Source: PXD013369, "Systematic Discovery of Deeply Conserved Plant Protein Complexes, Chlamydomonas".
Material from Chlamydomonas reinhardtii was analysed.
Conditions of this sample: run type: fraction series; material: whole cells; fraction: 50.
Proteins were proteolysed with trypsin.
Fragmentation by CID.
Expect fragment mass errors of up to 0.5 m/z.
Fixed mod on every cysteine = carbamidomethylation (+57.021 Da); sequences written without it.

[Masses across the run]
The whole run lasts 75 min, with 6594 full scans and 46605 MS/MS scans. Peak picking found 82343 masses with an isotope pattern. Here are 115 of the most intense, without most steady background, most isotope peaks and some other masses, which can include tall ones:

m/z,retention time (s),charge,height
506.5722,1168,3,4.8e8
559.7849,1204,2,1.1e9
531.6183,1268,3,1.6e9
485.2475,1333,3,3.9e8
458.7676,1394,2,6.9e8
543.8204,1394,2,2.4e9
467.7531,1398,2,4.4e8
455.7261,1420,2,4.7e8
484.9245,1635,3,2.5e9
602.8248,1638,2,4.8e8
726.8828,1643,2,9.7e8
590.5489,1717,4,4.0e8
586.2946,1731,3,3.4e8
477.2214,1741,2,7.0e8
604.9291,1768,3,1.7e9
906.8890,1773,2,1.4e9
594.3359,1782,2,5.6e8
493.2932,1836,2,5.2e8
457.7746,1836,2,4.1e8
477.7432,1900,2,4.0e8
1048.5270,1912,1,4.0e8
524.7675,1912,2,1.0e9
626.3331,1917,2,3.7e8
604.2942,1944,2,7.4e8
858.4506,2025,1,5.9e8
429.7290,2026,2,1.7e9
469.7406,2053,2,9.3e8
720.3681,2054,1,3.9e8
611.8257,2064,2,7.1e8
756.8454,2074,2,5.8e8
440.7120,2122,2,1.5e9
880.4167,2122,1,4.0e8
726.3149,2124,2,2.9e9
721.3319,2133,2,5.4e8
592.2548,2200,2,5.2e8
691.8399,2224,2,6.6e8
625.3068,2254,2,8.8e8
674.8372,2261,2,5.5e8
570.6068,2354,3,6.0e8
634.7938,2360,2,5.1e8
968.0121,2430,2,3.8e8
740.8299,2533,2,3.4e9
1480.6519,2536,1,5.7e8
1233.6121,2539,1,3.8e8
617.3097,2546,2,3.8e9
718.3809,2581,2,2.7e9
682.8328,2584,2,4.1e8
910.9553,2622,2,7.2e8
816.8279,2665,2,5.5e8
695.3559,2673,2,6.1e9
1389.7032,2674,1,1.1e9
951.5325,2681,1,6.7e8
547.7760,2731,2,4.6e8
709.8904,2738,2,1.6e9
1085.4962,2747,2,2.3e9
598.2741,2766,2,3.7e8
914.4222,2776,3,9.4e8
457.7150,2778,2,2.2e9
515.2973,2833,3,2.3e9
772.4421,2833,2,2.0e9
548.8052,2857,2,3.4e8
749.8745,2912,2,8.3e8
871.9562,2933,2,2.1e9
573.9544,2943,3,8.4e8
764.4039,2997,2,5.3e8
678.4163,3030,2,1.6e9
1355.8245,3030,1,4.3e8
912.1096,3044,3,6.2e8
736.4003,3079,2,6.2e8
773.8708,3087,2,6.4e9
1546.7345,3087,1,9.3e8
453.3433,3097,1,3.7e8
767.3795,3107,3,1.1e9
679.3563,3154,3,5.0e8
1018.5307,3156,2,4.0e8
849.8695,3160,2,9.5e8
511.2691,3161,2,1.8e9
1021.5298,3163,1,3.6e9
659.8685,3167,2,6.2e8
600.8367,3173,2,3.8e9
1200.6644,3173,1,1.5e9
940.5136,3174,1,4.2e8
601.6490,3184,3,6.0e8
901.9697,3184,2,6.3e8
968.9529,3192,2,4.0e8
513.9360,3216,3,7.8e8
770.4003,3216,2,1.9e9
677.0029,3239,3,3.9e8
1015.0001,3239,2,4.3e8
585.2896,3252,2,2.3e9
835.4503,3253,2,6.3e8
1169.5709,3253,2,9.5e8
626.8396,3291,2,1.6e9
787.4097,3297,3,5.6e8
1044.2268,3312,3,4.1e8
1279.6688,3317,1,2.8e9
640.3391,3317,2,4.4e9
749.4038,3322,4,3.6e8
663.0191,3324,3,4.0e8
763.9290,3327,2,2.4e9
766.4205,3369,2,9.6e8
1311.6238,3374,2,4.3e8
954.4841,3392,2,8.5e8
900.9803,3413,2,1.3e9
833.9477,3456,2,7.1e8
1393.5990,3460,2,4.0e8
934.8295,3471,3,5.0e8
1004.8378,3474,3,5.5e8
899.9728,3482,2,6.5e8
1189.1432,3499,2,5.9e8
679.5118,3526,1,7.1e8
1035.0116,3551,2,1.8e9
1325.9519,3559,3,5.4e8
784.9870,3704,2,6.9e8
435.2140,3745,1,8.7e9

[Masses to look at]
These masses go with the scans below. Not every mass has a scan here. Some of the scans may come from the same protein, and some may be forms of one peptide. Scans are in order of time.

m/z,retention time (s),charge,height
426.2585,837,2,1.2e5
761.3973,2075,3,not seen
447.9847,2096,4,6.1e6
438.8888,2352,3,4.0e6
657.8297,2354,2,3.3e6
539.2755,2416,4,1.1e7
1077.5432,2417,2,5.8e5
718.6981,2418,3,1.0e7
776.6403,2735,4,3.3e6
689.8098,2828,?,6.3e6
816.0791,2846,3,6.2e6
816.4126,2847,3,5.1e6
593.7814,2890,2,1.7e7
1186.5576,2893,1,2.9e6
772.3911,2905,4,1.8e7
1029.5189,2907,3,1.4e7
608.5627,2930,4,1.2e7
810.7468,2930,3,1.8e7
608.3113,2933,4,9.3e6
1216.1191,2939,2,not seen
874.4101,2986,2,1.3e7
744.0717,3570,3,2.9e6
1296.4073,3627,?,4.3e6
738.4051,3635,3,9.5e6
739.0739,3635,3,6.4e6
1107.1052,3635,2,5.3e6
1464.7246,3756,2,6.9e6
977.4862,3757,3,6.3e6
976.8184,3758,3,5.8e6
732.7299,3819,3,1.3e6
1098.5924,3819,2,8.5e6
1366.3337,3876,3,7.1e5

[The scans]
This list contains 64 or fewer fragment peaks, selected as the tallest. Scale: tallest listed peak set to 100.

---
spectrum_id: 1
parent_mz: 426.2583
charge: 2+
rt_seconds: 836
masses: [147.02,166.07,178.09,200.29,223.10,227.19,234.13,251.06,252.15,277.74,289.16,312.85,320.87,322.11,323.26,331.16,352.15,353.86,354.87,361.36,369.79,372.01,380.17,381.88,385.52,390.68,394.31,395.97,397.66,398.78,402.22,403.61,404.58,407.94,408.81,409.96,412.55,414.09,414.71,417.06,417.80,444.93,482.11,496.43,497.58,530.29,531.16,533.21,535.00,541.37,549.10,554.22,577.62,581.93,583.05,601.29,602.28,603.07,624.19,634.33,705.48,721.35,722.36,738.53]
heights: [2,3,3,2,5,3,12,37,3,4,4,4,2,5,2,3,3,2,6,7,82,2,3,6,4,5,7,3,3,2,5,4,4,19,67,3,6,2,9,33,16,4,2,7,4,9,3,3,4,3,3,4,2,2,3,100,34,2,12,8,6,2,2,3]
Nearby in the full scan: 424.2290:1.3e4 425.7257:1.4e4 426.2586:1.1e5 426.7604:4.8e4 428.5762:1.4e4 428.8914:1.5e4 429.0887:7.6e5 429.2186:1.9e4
Fragment assignments: 147.02 y1, 223.10 a2, 234.13 b2-NH3, 251.06 b2, 289.16 y3, 322.11 b3, 369.79 y7++, 402.22 y4, 417.06 prec-H2O++, 530.29 y5, 531.16 y5 M+1, 601.29 y6, 602.28 y6 M+1, 634.33 b6, 721.35 y7-NH3
Peptide call: LHAQLAAK
Reliability: 99%

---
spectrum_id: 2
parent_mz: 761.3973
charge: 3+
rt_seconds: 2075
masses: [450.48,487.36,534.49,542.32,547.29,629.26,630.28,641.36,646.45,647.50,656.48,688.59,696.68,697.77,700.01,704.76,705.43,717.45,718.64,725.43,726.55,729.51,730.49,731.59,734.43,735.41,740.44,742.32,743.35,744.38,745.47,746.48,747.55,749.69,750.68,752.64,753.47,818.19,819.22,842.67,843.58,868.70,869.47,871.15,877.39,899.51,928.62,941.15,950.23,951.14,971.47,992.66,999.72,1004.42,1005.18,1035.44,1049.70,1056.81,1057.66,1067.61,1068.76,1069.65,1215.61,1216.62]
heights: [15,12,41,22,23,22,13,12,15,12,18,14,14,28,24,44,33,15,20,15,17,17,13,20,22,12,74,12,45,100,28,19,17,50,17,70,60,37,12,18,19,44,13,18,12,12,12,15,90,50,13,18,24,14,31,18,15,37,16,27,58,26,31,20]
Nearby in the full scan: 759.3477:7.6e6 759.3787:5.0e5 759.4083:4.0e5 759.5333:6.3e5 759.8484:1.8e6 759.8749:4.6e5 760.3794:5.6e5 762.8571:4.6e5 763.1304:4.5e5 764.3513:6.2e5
Fragment assignments: 450.48 y8++, 534.49 y10++, 542.32 y5, 547.29 b5, 656.48 y12++, 704.76 y19+++, 705.43 y6, 744.38 y7-H2O, 749.69 y14++, 818.19 y15++, 868.70 y16++, 871.15 b16++, 899.51 y8, 950.23 y17++, 971.47 b9, 999.72 y18++, 1004.42 b19++, 1056.81 y19++, 1067.61 y10, 1068.76 b20++, 1215.61 b11, 1216.62 b11 M+1
Peptide call: GINVYTHGEMLPAHGYPGLKK
Reliability: 99%

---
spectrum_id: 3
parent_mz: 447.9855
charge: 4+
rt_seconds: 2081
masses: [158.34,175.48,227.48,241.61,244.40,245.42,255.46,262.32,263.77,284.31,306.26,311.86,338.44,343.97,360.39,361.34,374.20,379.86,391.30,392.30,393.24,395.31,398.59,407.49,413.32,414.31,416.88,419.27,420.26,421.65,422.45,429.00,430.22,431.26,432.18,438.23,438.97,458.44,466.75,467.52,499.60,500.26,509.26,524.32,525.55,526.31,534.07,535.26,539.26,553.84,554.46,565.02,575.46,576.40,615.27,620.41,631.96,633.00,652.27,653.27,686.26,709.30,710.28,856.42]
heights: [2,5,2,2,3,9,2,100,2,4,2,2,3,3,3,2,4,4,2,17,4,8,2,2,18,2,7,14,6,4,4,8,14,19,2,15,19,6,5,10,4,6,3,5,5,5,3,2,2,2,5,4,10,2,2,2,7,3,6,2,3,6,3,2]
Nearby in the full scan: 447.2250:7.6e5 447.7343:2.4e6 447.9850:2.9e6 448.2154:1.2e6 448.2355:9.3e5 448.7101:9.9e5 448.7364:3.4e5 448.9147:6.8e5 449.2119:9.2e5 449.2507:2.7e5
Fragment assignments: 262.32 y3++, 429.00 y7++, 466.75 b8++, 509.26 b4-NH3, 524.32 y3, 526.31 b4, 575.46 y10++, 631.96 y11++, 652.27 y5, 653.27 y5 M+1, 709.30 y6, 710.28 y6 M+1, 856.42 y7
Peptide call: KYPHLVGHFGGAWYR isolated at M+1
Reliability: 99%

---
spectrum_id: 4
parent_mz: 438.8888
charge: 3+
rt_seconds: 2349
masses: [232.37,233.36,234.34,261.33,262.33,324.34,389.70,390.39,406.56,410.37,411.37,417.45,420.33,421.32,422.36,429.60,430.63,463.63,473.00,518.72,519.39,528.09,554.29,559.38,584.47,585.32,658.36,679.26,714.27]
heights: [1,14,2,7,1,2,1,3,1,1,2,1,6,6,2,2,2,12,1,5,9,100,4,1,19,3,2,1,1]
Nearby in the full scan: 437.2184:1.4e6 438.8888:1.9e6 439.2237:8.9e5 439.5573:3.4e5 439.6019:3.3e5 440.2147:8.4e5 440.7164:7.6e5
Fragment assignments: 233.36 a2, 261.33 b2, 390.39 b3, 463.63 y7++ or y3, 519.39 b4-H2O or y8-NH3++, 528.09 y8++, 584.47 y9++
Peptide call: FLEFVTDCRK
Reliability: 99%

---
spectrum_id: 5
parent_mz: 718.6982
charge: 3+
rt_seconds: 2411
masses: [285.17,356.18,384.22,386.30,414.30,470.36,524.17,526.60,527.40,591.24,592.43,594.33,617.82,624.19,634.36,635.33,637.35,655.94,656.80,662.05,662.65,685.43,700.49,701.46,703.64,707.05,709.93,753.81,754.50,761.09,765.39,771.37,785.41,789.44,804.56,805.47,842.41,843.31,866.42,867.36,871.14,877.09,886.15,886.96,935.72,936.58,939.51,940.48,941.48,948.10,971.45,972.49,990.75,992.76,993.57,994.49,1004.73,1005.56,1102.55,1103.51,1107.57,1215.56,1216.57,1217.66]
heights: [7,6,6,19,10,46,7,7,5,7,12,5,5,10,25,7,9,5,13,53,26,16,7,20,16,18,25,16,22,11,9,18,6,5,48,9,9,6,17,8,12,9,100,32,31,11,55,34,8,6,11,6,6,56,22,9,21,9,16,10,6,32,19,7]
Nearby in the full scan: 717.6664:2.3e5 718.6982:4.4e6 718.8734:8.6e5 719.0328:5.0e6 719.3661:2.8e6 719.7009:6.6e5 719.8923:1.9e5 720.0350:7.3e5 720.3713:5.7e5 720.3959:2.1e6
Relative to scan 2, this peptide measures about 128.10 Da lighter. Shared peaks include scan 2's b9, b11, b16++ and b19++. Moved by the same mass, divided by the ion's charge: scan 2's y5 to 414.30 (y4 here), y8 to 771.37 (y7 here), y8++ to 386.30 (y7++ here), y10 to 939.51 (y9 here), y10++ to 470.36 (y9++ here).
Fragment assignments: 285.17 b3, 384.22 b4, 386.30 y7++, 414.30 y4, 470.36 y9++, 592.43 y11++, 624.19 y17+++, 634.36 y6, 635.33 y6 M+1, 656.80 y12++ or b12++, 662.05 y18+++, 685.43 y13++, 753.81 y14++, 761.09 b14++, 771.37 y7, 785.41 b7, 789.44 b15++, 804.56 y15++, 842.41 y8 or b8, 871.14 b16++, 877.09 y16-H2O++, 886.15 y16++, 935.72 y17++, 939.51 y9, 940.48 y9 M+1, 948.10 b18++, 971.45 b9, 972.49 b9 M+1, 992.76 y18++, 1004.73 b19++, 1102.55 b10, 1103.51 b10 M+1, 1215.56 b11, 1216.57 b11 M+1
Peptide call: GINVYTHGEMLPAHGYPGLK
Reliability: 99%

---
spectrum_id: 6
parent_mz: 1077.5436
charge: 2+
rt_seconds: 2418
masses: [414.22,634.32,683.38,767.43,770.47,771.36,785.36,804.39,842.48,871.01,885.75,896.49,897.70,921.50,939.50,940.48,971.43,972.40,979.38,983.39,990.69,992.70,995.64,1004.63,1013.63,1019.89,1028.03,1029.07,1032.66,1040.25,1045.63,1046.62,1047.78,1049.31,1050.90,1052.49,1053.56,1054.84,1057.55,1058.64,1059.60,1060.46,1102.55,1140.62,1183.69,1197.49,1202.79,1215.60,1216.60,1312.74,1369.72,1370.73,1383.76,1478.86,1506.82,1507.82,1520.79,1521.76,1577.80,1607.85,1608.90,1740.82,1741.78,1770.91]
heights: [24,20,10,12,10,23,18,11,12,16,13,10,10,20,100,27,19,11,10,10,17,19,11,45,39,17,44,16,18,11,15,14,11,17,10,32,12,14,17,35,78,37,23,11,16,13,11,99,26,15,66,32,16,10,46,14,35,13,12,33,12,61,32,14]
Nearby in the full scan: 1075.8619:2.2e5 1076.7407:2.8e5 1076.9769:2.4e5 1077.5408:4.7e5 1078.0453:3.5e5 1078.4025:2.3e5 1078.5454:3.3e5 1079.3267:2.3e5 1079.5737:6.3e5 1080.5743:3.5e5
The same neutral mass as scan 5, at another charge and at about the same time. Recurring here: scan 5's b16++, b19++, y4, y6, y7, y9, y15++ and y18++.
Fragment assignments: 414.22 y4, 634.32 y6, 767.43 b7-H2O, 771.36 y7, 785.36 b7, 804.39 y15++, 842.48 y8 or b8, 871.01 b16++, 921.50 y9-H2O, 939.50 y9, 940.48 y9 M+1, 971.43 b9, 972.40 b9 M+1, 992.70 y18++, 1004.63 b19++, 1049.31 y19++, 1052.49 y10, 1053.56 y10 M+1, 1102.55 b10, 1183.69 y11, 1197.49 b11-H2O, 1215.60 b11, 1216.60 b11 M+1, 1312.74 y12, 1369.72 y13, 1370.73 y13 M+1, 1383.76 b13, 1506.82 y14, 1507.82 y14 M+1, 1520.79 b14, 1521.76 b14 M+1, 1577.80 b15, 1607.85 y15, 1608.90 y15 M+1, 1740.82 b16, 1741.78 b16 M+1, 1770.91 y16
Peptide call: GINVYTHGEMLPAHGYPGLK
Reliability: 99%

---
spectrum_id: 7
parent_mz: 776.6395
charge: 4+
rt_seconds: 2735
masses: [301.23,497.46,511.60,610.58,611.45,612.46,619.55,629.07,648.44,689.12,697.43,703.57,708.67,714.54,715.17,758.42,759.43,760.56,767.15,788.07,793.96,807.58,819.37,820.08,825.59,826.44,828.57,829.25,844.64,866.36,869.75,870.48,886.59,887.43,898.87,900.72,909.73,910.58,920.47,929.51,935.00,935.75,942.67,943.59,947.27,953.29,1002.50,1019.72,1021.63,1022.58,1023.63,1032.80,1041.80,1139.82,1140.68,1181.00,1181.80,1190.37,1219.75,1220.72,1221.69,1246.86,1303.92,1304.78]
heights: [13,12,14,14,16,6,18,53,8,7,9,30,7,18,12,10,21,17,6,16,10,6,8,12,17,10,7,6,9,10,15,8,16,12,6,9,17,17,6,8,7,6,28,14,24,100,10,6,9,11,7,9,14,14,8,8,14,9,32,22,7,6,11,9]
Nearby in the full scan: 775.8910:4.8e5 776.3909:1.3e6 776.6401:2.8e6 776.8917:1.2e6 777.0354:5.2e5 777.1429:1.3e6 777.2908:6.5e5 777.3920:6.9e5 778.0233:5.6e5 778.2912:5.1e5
Fragment assignments: 301.23 y3, 497.46 y5, 511.60 y10++, 610.58 y12++, 611.45 y6, 612.46 y6 M+1, 629.07 b17+++, 708.67 y14++, 807.58 y8-H2O, 825.59 y8, 826.44 y8 M+1, 828.57 y24+++, 844.64 b15++, 866.36 y25+++, 920.47 y18-H2O++, 929.51 y18++, 935.00 b26+++, 942.67 b17++, 1021.63 y10, 1041.80 b19++, 1139.82 b21++, 1219.75 y12, 1220.72 y12 M+1, 1246.86 b23++, 1303.92 b24++
Peptide call: VMEM(ox)LSNAHTDTFGHPVPTPVTLNPVPGK isolated at M+1
Reliability: 50%
Could also be: VM(ox)EMLSNAHTDTFGHPVPTPVTLNPVPGK isolated at M+1 - 35%; VM(ox)EMLSN(deam)AHTDTFGHPVPTPVTLNPVPGK - 5%

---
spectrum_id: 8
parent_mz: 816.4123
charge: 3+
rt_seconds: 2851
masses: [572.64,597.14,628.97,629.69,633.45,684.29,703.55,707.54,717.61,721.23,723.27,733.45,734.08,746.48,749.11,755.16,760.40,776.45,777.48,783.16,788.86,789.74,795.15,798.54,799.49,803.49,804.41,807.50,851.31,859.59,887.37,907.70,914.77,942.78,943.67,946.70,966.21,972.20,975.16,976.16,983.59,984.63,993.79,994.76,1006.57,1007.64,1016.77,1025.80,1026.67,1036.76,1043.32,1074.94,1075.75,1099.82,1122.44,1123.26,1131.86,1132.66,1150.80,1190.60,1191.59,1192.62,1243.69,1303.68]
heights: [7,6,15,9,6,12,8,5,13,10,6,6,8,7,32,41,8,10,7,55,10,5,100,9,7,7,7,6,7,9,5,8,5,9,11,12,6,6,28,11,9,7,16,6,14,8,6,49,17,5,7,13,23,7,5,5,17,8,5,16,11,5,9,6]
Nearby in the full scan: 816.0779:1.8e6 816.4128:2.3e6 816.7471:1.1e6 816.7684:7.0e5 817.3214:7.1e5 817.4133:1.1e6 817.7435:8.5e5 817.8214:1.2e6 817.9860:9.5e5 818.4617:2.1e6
Fragment assignments: 628.97 y11++, 633.45 y6, 684.29 y18+++, 721.23 b13++, 746.48 y7, 755.16 y13++, 807.50 b8, 859.59 y8, 907.70 b16++, 946.70 y16++, 972.20 b17++, 975.16 y17++, 1006.57 y9, 1007.64 y9 M+1, 1025.80 y18++, 1074.94 y19++, 1131.86 y20++, 1150.80 b21++, 1190.60 b11, 1191.59 b11 M+1, 1303.68 b12
Peptide call: AILVTGHDMHDLHM(ox)LLEQTAGK isolated at M+1
Reliability: 99%

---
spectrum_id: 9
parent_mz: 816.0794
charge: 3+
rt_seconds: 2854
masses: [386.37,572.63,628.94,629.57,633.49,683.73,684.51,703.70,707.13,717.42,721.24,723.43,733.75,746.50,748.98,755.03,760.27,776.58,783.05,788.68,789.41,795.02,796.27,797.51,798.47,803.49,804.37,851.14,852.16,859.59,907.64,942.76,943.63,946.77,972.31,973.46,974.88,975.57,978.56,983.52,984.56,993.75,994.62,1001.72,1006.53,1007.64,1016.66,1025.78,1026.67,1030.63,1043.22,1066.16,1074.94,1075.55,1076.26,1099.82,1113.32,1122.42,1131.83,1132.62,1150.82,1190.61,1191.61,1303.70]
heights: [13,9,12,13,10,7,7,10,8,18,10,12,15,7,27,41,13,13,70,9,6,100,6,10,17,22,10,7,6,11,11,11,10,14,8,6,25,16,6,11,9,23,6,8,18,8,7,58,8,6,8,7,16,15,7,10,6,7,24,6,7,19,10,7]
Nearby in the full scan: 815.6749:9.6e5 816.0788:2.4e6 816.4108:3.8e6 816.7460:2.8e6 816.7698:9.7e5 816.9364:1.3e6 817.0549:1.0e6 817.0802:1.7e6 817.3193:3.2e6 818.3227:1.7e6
Fragment assignments: 628.94 y11++, 633.49 y6, 717.42 y19+++, 721.24 b13++, 746.50 y7, 755.03 y13++ or y20+++, 789.41 b8-H2O, 851.14 b15++, 859.59 y8, 907.64 b16++, 946.77 y16++, 972.31 b17++, 974.88 y17++, 1006.53 y9, 1007.64 y9 M+1, 1016.66 y18-H2O++, 1025.78 y18++, 1066.16 y19-H2O++, 1074.94 y19++, 1075.55 b10, 1131.83 y20++, 1150.82 b21++, 1190.61 b11, 1191.61 b11 M+1, 1303.70 b12
Peptide call: AILVTGHDMHDLHM(ox)LLEQTAGK
Reliability: 99%

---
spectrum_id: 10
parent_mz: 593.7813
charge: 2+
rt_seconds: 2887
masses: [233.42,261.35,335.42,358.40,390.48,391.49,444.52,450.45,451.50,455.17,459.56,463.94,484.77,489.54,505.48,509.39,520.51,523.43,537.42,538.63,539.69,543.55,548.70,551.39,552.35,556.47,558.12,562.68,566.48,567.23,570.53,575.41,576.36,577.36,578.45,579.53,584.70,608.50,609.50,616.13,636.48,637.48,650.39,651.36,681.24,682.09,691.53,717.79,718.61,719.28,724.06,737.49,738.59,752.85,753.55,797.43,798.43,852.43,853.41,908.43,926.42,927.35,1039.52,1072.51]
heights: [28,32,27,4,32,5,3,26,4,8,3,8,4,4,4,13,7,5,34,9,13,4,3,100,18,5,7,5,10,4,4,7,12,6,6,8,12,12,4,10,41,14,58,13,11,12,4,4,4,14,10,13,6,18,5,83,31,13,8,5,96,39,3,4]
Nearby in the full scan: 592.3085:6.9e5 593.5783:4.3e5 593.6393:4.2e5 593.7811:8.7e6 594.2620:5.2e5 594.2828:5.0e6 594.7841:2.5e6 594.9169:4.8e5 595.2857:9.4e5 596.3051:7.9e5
Compared with scan 4, this peptide measures about 128.10 Da lighter. The peaks in common include scan 4's b2 and b3. Shifted by that mass, divided by the ion's charge: scan 4's y8++ to 463.94 (y7++ here).
Fragment assignments: 233.42 a2, 261.35 b2, 335.42 y2, 390.48 b3, 391.49 b3 M+1, 450.45 y3, 451.50 y3 M+1, 463.94 y7++, 509.39 a4, 537.42 b4, 551.39 y4, 552.35 y4 M+1, 584.70 prec-H2O++, 608.50 a5, 636.48 b5, 637.48 b5 M+1, 650.39 y5, 651.36 y5 M+1, 737.49 b6, 738.59 b6 M+1, 797.43 y6, 798.43 y6 M+1, 852.43 b7, 853.41 b7 M+1, 908.43 y7-H2O, 926.42 y7, 927.35 y7 M+1, 1039.52 y8
Peptide call: FLEFVTDCR
Reliability: 99%

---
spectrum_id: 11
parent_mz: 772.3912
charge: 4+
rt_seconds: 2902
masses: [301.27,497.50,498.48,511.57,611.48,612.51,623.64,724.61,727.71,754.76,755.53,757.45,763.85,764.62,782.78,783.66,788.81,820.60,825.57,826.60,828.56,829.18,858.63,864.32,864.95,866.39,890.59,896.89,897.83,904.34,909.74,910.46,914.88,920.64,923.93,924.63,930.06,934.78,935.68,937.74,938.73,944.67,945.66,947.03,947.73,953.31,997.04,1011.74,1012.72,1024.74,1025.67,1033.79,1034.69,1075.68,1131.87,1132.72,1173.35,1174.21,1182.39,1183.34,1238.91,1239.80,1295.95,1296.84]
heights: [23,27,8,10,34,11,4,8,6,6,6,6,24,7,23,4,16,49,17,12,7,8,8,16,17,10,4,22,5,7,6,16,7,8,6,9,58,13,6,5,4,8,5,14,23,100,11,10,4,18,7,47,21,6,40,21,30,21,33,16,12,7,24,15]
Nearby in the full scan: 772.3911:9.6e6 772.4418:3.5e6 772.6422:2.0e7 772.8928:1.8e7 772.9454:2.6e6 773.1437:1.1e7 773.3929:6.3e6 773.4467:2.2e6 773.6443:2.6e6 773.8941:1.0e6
Fragment assignments: 301.27 y3, 497.50 y5, 498.48 y5 M+1, 511.57 y10++, 611.48 y6, 612.51 y6 M+1, 724.61 y7, 788.81 b22+++, 825.57 y8, 864.32 b24+++, 866.39 y25+++, 896.89 b25+++, 920.64 y18-H2O++, 924.63 y9, 934.78 b17++, 953.31 y27+++, 1024.74 b19-H2O++, 1033.79 b19++, 1131.87 b21++, 1173.35 b22-H2O++, 1182.39 b22++, 1238.91 b23++, 1295.95 b24++
Peptide call: VMEMLSNAHTDTFGHPVPTPVTLNPVPGK
Reliability: 90%

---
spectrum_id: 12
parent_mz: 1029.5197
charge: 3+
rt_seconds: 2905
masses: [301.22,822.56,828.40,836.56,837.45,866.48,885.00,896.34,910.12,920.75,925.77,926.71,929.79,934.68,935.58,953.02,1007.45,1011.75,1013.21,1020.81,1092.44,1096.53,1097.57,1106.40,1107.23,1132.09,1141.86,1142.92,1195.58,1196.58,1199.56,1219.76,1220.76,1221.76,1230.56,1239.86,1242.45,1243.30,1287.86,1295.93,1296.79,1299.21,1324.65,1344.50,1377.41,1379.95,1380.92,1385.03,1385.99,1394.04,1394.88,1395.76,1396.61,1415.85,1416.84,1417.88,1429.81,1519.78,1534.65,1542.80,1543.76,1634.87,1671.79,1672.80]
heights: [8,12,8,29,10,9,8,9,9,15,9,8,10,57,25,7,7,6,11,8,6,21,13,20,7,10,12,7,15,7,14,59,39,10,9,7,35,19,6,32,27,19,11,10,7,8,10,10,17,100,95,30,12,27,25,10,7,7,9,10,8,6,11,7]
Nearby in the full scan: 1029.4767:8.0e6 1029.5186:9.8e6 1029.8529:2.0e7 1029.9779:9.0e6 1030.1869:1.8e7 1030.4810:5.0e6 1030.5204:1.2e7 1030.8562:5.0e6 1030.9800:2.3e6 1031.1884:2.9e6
Same neutral mass as scan 11, in a different charge state and at about the same time. Shared peaks include scan 11's b17++, b24++, y3, y25+++ and y27+++.
Fragment assignments: 301.22 y3, 836.56 b15++, 866.48 y25+++, 885.00 b16++, 910.12 y26+++, 920.75 y18-H2O++, 929.79 y18++ or b26+++, 934.68 b17++, 953.02 y27+++, 1096.53 b10-H2O, 1097.57 b10-H2O M+1, 1106.40 y21++, 1141.86 y22++, 1219.76 y12, 1220.76 y12 M+1, 1242.45 y24++, 1295.93 b24++, 1344.50 b25++, 1394.04 b26++, 1415.85 y14, 1416.84 y14 M+1, 1534.65 b14, 1671.79 b15, 1672.80 b15 M+1
Peptide call: VMEMLSNAHTDTFGHPVPTPVTLNPVPGK
Reliability: 90%

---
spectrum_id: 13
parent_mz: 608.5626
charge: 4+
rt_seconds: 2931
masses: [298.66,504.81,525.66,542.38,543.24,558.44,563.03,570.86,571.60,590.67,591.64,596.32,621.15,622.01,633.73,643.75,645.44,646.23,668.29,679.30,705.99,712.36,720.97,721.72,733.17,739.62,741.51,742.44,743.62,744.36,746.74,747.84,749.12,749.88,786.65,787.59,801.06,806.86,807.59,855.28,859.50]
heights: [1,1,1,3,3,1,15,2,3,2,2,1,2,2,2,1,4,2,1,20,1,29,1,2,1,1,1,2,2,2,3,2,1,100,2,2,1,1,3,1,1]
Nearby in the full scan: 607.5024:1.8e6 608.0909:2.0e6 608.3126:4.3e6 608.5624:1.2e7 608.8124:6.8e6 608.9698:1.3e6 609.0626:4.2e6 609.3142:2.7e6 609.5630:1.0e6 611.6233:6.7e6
Fragment assignments: 542.38 y14+++, 621.15 y11++, 633.73 y6, 645.44 y17+++, 746.74 y7, 747.84 y7 M+1, 807.59 b8
Peptide call: AILVTGHDMHDLHMLLEQTAGK isolated at M+1
Reliability: 70%

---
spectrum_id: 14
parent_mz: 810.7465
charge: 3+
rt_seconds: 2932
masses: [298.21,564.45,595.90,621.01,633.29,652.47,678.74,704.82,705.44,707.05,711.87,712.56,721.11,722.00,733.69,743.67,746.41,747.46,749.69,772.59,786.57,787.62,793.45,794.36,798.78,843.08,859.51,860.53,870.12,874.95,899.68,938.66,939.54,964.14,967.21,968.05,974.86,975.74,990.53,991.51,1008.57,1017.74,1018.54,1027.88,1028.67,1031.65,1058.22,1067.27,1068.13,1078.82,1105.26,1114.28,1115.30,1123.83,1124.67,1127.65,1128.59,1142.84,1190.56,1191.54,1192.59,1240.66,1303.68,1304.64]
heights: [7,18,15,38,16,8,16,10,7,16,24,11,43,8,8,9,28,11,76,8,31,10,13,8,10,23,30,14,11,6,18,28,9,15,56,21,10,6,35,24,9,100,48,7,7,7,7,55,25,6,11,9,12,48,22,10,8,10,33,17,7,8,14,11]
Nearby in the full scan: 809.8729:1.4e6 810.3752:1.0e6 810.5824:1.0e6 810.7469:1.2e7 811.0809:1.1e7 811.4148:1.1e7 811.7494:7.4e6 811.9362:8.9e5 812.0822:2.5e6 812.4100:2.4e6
Against scan 9, this peptide measures about 16.00 Da lighter. Shared peaks include that scan's b11, b12, b13++, y6, y7 and y8. Shifted by that mass, divided by the ion's charge: that scan's b15++ to 843.08, b16++ to 899.68, b17++ to 964.14, b21++ to 1142.84, y9 to 990.53.
Fragment assignments: 298.21 b3, 564.45 y10++, 595.90 b11++, 621.01 y11++, 633.29 y6, 652.47 b12++, 678.74 y18+++ or y12++, 711.87 b13-H2O++ or y19+++, 721.11 b13++, 746.41 y7, 747.46 y7 M+1, 749.69 y20+++, 786.57 b14++, 843.08 b15++, 859.51 y8, 860.53 y8 M+1, 870.12 y15++, 899.68 b16++, 938.66 y16++, 964.14 b17++, 967.21 y17++, 990.53 y9, 991.51 y9 M+1, 1008.57 y18-H2O++, 1017.74 y18++, 1027.88 b18++, 1058.22 y19-H2O++, 1067.27 y19++, 1078.82 b19++, 1105.26 b20-H2O++, 1114.28 b20++, 1123.83 y20++, 1127.65 y10, 1128.59 y10 M+1, 1142.84 b21++, 1190.56 b11, 1191.54 b11 M+1, 1240.66 y11, 1303.68 b12, 1304.64 b12 M+1
Peptide call: AILVTGHDMHDLHMLLEQTAGK
Reliability: 99%

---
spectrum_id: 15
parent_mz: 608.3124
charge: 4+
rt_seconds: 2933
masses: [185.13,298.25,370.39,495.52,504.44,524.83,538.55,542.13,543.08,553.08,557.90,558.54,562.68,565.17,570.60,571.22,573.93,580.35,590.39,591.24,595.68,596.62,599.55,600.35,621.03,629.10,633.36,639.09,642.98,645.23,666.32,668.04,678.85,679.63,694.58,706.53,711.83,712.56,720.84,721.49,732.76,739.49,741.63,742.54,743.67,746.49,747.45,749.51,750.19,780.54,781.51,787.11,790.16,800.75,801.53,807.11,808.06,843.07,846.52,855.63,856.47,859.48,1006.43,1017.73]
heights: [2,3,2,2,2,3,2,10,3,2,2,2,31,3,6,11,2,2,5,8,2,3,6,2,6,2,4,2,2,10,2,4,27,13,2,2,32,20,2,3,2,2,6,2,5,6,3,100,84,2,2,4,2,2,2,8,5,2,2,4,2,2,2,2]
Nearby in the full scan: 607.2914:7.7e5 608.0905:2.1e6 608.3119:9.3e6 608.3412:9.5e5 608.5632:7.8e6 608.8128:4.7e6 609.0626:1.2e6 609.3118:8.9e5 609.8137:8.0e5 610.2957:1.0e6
Same neutral mass as scan 14, at another charge and at about the same time. Shared peaks include that scan's b3, b13++, y6, y7, y8, y11++ and y20+++.
Fragment assignments: 298.25 b3, 542.13 y14+++, 562.68 b15+++, 621.03 y11++, 633.36 y6, 645.23 y17+++, 678.85 y12++ or y18+++, 711.83 y19+++ or b13-H2O++, 720.84 b13++, 746.49 y7, 747.45 y7 M+1, 749.51 y20+++, 859.48 y8
Peptide call: AILVTGHDMHDLHMLLEQTAGK
Reliability: 99%

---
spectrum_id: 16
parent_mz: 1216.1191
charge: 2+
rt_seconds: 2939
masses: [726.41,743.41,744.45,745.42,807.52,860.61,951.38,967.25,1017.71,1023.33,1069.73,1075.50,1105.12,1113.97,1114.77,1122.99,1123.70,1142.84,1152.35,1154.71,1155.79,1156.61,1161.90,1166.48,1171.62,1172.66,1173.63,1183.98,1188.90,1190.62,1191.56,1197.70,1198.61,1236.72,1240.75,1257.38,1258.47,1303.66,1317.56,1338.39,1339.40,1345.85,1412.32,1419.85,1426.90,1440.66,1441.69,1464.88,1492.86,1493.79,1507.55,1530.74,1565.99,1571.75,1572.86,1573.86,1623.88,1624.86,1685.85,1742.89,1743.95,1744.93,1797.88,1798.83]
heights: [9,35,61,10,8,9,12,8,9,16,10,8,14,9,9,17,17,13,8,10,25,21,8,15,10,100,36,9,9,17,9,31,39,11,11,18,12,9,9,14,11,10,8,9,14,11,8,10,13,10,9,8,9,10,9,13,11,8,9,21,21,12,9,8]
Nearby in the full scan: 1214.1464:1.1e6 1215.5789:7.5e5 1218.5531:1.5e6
Fragment assignments: 807.52 b8, 967.25 y17++, 1017.71 y18++, 1075.50 b10, 1123.70 y20++, 1172.66 b11-H2O, 1173.63 b11-H2O M+1, 1190.62 b11, 1191.56 b11 M+1, 1240.75 y11, 1303.66 b12, 1440.66 b13, 1441.69 b13 M+1, 1492.86 y13, 1493.79 y13 M+1, 1571.75 b14, 1572.86 b14 M+1, 1623.88 y14, 1624.86 y14 M+1, 1797.88 b16, 1798.83 b16 M+1
Peptide call: AILVTGHDMHDLHMLLEQTAGK isolated at M+1
Reliability: 99%

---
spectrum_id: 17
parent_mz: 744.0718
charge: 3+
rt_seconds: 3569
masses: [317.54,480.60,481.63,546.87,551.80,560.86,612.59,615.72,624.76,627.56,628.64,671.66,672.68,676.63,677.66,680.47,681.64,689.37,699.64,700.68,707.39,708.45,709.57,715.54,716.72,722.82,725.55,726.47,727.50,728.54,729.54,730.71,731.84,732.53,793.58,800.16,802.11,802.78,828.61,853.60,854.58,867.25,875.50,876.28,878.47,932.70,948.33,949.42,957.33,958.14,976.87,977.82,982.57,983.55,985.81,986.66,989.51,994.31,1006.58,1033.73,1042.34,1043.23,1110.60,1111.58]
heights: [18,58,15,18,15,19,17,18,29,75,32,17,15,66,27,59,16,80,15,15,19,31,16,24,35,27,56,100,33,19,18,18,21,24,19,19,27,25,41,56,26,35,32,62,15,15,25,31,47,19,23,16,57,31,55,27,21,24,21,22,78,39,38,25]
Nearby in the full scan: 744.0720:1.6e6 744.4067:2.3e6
Fragment assignments: 480.60 y4, 481.63 y4 M+1, 612.59 y10++, 624.76 b12++, 627.56 y5, 628.64 y5 M+1, 676.63 y12++, 802.11 b15++, 853.60 y7, 854.58 y7 M+1, 875.50 b16++, 878.47 b8, 949.42 b9, 957.33 b17++, 982.57 y8, 983.55 y8 M+1, 985.81 b18++, 1006.58 b10, 1042.34 b19++, 1110.60 y9, 1111.58 y9 M+1
Peptide call: QHVLGETLAGLQELLM(ox)YGLK isolated at M+1
Reliability: 99%

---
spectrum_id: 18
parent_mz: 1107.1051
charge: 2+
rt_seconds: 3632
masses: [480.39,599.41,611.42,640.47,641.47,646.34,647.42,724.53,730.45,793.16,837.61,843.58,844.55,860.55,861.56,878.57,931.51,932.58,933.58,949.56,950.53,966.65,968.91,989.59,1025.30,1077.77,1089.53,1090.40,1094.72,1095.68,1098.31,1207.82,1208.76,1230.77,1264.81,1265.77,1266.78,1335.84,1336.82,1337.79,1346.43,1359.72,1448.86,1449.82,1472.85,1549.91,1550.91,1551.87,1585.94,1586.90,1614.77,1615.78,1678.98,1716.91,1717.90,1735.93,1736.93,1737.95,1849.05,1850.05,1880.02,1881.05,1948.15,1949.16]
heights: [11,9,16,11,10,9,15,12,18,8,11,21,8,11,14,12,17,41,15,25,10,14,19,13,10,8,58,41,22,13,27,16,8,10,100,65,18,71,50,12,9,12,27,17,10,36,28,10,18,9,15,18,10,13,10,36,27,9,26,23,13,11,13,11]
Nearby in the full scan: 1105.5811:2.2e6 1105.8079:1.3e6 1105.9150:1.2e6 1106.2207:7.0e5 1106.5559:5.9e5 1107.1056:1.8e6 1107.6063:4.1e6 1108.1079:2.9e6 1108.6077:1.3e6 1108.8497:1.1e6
Fragment assignments: 480.39 y4, 611.42 y5, 646.34 b6-H2O, 647.42 b6-NH3, 724.53 y6, 837.61 y7, 860.55 b8-H2O, 861.56 b8-NH3, 878.57 b8, 931.51 b9-H2O, 932.58 b9-NH3, 933.58 b9-NH3 M+1, 949.56 b9, 950.53 b9 M+1, 966.65 y8, 989.59 b10-NH3, 1094.72 y9, 1095.68 y9 M+1, 1098.31 prec-H2O++, 1207.82 y10, 1208.76 y10 M+1, 1230.77 b12-NH3, 1264.81 y11, 1265.77 y11 M+1, 1335.84 y12, 1336.82 y12 M+1, 1359.72 b13-NH3, 1448.86 y13, 1449.82 y13 M+1, 1472.85 b14-NH3, 1549.91 y14, 1550.91 y14 M+1, 1585.94 b15-NH3, 1586.90 b15-NH3 M+1, 1678.98 y15, 1716.91 b16-NH3, 1717.90 b16-NH3 M+1, 1735.93 y16, 1736.93 y16 M+1, 1849.05 y17, 1850.05 y17 M+1, 1880.02 b17-NH3, 1881.05 b17-NH3 M+1, 1948.15 y18, 1949.16 y18 M+1
Peptide call: QHVLGETLAGLQELLMYGLK
Reliability: 99%

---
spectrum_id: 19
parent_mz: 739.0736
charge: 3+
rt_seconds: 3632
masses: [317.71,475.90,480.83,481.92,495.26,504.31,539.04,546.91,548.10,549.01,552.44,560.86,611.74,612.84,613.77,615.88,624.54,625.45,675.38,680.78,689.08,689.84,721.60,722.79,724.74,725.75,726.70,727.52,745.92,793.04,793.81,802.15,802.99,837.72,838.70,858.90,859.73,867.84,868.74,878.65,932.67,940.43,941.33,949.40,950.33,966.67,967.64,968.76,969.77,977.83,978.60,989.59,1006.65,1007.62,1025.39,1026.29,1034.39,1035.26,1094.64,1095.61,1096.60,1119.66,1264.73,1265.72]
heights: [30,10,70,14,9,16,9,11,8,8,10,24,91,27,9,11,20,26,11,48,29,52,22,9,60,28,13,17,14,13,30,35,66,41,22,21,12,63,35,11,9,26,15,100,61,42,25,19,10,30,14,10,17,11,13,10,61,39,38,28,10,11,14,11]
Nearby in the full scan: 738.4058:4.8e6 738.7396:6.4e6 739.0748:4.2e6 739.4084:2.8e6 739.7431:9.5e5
Fragment assignments: 611.74 y5, 612.84 y5 M+1, 689.08 b13++, 724.74 y6, 725.75 y6 M+1, 802.15 b15++, 837.72 y7, 838.70 y7 M+1, 858.90 b16-H2O++, 867.84 b16++, 878.65 b8, 932.67 b9-NH3, 940.43 b17-H2O++, 949.40 b17++, 966.67 y8, 967.64 y8 M+1, 977.83 b18++, 1006.65 b10, 1007.62 b10 M+1, 1025.39 b19-H2O++, 1034.39 b19++, 1094.64 y9, 1095.61 y9 M+1, 1119.66 b11, 1264.73 y11, 1265.72 y11 M+1
Peptide call: QHVLGETLAGLQELLMYGLK isolated at M+2
Reliability: 65%
Could also be: Q(deam)HVLGETLAGLQELLMYGLK isolated at M+1 - 35%
Deamidation and a 13C precursor both add about 1 Da.

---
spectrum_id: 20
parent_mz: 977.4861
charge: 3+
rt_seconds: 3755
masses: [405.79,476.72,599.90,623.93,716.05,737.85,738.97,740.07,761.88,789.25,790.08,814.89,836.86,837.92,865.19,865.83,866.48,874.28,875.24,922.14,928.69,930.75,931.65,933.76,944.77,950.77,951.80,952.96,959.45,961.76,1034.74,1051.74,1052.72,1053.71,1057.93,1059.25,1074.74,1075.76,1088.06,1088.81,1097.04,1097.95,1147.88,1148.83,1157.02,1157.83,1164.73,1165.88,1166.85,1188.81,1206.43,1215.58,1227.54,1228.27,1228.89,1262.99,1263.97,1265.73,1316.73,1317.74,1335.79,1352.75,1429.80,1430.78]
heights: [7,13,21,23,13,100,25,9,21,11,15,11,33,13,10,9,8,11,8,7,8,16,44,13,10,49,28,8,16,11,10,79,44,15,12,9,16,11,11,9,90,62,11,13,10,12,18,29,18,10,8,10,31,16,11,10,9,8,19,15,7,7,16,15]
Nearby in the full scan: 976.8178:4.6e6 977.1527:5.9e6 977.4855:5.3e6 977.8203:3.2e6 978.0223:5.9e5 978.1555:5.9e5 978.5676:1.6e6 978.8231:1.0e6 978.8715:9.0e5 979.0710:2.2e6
Fragment assignments: 716.05 b14++, 836.86 y7, 837.92 y7 M+1, 928.69 y17++, 950.77 y8, 951.80 y8 M+1, 961.76 b9, 1034.74 y9-NH3, 1051.74 y9, 1052.72 y9 M+1, 1074.74 b10, 1075.76 b10 M+1, 1097.04 b21++, 1164.73 y10, 1227.54 b23++, 1265.73 y11, 1352.75 y12
Peptide call: IEDAAVNTFIN(deam)GAIFSTLTNVNFADDR isolated at M+1
Reliability: 55%
Could also be: IEDAAVNTFINGAIFSTLTNVNFADDR isolated at M+2 - 25%; IEDAAVN(deam)TFINGAIFSTLTNVNFADDR isolated at M+1 - 10%
Deamidation and a 13C precursor both add about 1 Da.

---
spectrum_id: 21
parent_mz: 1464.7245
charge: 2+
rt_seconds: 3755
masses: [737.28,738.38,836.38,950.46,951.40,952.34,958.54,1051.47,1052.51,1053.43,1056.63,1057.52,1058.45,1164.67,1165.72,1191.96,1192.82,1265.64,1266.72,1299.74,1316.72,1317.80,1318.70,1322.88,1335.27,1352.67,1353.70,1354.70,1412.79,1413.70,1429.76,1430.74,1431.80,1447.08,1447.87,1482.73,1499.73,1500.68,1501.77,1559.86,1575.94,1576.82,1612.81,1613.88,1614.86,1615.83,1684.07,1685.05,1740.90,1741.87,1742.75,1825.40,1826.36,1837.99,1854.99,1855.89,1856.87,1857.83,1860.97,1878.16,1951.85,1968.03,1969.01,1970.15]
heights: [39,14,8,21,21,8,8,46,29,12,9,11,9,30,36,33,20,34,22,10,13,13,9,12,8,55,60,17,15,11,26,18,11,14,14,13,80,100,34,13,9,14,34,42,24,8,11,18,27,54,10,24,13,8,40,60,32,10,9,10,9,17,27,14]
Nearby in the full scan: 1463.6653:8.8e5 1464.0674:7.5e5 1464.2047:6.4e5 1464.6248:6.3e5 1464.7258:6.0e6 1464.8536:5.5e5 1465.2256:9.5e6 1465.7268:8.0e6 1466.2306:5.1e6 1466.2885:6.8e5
Fragment assignments: 737.28 y6, 738.38 y6 M+1, 836.38 y7, 950.46 y8, 1051.47 y9, 1052.51 y9 M+1, 1056.63 b10-H2O, 1057.52 b10-NH3, 1058.45 b10-NH3 M+1, 1164.67 y10, 1165.72 y21++, 1265.64 y11, 1266.72 y11 M+1, 1299.74 b13-NH3, 1316.72 b13, 1352.67 y12, 1412.79 b14-NH3, 1413.70 b14-NH3 M+1, 1429.76 b14, 1430.74 b14 M+1, 1482.73 y13-NH3, 1499.73 y13, 1559.86 b15-NH3, 1576.82 b15, 1612.81 y14, 1613.88 y14 M+1, 1740.90 y16, 1854.99 y17, 1860.97 b18-NH3, 1968.03 y18
Peptide call: IEDAAVNTFINGAIFSTLTNVNFADDR
Reliability: 99%

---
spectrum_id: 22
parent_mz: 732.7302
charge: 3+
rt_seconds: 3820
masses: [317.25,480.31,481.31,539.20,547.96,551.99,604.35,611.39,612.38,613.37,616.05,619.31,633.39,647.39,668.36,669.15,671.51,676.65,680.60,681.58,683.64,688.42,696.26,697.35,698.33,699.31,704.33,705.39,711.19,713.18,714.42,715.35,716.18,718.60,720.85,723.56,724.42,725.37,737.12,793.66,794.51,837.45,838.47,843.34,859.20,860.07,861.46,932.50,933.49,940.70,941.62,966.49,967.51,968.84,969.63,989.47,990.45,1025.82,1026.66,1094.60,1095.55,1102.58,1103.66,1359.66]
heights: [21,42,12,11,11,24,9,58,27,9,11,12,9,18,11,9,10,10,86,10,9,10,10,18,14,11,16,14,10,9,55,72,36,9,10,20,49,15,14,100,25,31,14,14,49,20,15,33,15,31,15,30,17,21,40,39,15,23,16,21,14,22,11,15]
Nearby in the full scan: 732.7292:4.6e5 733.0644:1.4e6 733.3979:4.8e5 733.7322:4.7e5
Compared with scan 18, this peptide measures about 17.03 Da lighter. Recurring here: scan 18's y4, y5, y6, y7, y8 and y9. Shifted by that mass: that scan's b8 to 861.46, b9 to 932.50.
Fragment assignments: 317.25 y3, 480.31 y4, 481.31 y4 M+1, 547.96 y9++, 551.99 b11++, 604.35 y10++, 611.39 y5, 612.38 y5 M+1, 616.05 b12++, 619.31 a6, 647.39 b6, 668.36 y12++, 671.51 b13-H2O++, 680.60 b13++, 724.42 y6, 725.37 y6 M+1, 737.12 b14++, 793.66 b15++, 837.45 y7, 838.47 y7 M+1, 859.20 b16++, 861.46 b8, 932.50 b9, 933.49 b9 M+1, 940.70 b17++, 966.49 y8, 967.51 y8 M+1, 989.47 b10, 990.45 b10 M+1, 1025.82 b19++, 1094.60 y9, 1095.55 y9 M+1, 1102.58 b11, 1103.66 b11 M+1, 1359.66 b13
Peptide call: (pyro)-QHVLGETLAGLQELLMYGLK
Reliability: 99%

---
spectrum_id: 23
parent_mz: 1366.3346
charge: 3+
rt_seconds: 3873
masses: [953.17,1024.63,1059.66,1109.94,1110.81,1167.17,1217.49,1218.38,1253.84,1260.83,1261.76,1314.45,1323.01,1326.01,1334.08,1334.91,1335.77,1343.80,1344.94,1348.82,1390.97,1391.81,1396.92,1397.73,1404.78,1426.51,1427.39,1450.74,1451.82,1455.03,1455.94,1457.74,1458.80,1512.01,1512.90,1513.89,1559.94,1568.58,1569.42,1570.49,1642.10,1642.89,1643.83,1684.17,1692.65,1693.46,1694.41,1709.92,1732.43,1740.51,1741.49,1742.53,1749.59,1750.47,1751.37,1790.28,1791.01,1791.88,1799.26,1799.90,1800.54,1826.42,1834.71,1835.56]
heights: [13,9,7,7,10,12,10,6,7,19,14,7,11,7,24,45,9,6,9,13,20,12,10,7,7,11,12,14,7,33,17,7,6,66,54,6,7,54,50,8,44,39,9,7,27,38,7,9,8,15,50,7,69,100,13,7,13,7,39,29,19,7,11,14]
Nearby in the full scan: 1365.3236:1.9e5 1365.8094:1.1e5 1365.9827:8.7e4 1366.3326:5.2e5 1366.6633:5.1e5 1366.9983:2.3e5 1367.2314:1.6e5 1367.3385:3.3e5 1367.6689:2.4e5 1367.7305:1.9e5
Fragment assignments: 953.17 y15++, 1059.66 y17++, 1109.94 y18++, 1217.49 y20++, 1260.83 y21++, 1334.08 y22++, 1390.97 y23++, 1426.51 y24++, 1455.03 y25++, 1457.74 y11, 1458.80 y11 M+1, 1512.01 y26++, 1568.58 y27++, 1642.10 y28++ or b30-H2O++, 1692.65 y29++, 1749.59 y30++, 1791.01 y14 or y31-NH3++, 1799.26 y31++, 1834.71 y32++
Peptide call: IEDAAVNTFIN(deam)GAIFSTLTNVNFADDRFLEFVTDCR
Reliability: 30%
Could also be: IEDAAVNTFINGAIFSTLTNVNFADDRFLEFVTDCR isolated at M+1 - 25%; IEDAAVNTFINGAIFSTLTN(deam)VNFADDRFLEFVTDCR - 20%; IEDAAVNTFINGAIFSTLTNVN(deam)FADDRFLEFVTDCR - 15%
Deamidation and a 13C precursor both add about 1 Da.

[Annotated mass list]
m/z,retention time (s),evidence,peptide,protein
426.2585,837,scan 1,LHAQLAAK,Uncharacterized protein (A8IZR1)
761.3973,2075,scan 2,GINVYTHGEMLPAHGYPGLKK,Uncharacterized protein (A8IZR1)
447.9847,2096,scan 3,KYPHLVGHFGGAWYR isolated at M+1,Uncharacterized protein (A8IZR1)
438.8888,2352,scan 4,FLEFVTDCRK,Uncharacterized protein (A8IZR1)
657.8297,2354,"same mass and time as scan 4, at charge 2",FLEFVTDCRK,Uncharacterized protein (A8IZR1)
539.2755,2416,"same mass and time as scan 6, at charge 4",GINVYTHGEMLPAHGYPGLK,Uncharacterized protein (A8IZR1)
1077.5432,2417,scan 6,GINVYTHGEMLPAHGYPGLK,Uncharacterized protein (A8IZR1)
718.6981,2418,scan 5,GINVYTHGEMLPAHGYPGLK,Uncharacterized protein (A8IZR1)
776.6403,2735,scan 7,VMEM(ox)LSNAHTDTFGHPVPTPVTLNPVPGK isolated at M+1 (modification uncertain),Uncharacterized protein (A8IZR1)
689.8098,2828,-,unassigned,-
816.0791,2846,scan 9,AILVTGHDMHDLHM(ox)LLEQTAGK,Uncharacterized protein (A8IZR1)
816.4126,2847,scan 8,AILVTGHDMHDLHM(ox)LLEQTAGK isolated at M+1,Uncharacterized protein (A8IZR1)
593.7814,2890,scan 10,FLEFVTDCR,Uncharacterized protein (A8IZR1)
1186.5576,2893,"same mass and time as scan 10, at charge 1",FLEFVTDCR,Uncharacterized protein (A8IZR1)
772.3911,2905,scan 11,VMEMLSNAHTDTFGHPVPTPVTLNPVPGK,Uncharacterized protein (A8IZR1)
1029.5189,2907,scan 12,VMEMLSNAHTDTFGHPVPTPVTLNPVPGK,Uncharacterized protein (A8IZR1)
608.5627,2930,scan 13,AILVTGHDMHDLHMLLEQTAGK isolated at M+1 (uncertain),"Uncharacterized protein (A8IZR1), if the peptide is right"
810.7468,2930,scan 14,AILVTGHDMHDLHMLLEQTAGK,Uncharacterized protein (A8IZR1)
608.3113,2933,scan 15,AILVTGHDMHDLHMLLEQTAGK,Uncharacterized protein (A8IZR1)
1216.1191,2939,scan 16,AILVTGHDMHDLHMLLEQTAGK isolated at M+1,Uncharacterized protein (A8IZR1)
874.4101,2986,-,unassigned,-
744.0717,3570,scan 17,QHVLGETLAGLQELLM(ox)YGLK isolated at M+1,Uncharacterized protein (A8IZR1)
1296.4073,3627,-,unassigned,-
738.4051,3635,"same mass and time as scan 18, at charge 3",QHVLGETLAGLQELLMYGLK,Uncharacterized protein (A8IZR1)
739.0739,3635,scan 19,QHVLGETLAGLQELLMYGLK isolated at M+2 (uncertain),Uncharacterized protein (A8IZR1)
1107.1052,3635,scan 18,QHVLGETLAGLQELLMYGLK,Uncharacterized protein (A8IZR1)
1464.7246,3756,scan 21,IEDAAVNTFINGAIFSTLTNVNFADDR,Uncharacterized protein (A8IZR1)
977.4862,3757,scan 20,IEDAAVNTFIN(deam)GAIFSTLTNVNFADDR isolated at M+1 (uncertain),Uncharacterized protein (A8IZR1)
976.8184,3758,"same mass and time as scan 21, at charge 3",IEDAAVNTFINGAIFSTLTNVNFADDR,Uncharacterized protein (A8IZR1)
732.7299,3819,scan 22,(pyro)-QHVLGETLAGLQELLMYGLK,Uncharacterized protein (A8IZR1)
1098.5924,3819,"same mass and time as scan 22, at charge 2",(pyro)-QHVLGETLAGLQELLMYGLK,Uncharacterized protein (A8IZR1)
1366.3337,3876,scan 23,IEDAAVNTFIN(deam)GAIFSTLTNVNFADDRFLEFVTDCR (uncertain),Uncharacterized protein (A8IZR1)

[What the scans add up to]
- Scans 1, 2, 3, 4, 5, 6, 7, 8, 9, 10, 11, 12, 14, 15, 16, 17, 18, 19, 20, 21, 22 and 23: 11 peptides of Uncharacterized protein (CHLRE_09g391450v5, A8IZR1). These scans cover residues 121-165, 220-239 and 294-379 of its 644 residues. Scan 13 may belong here too.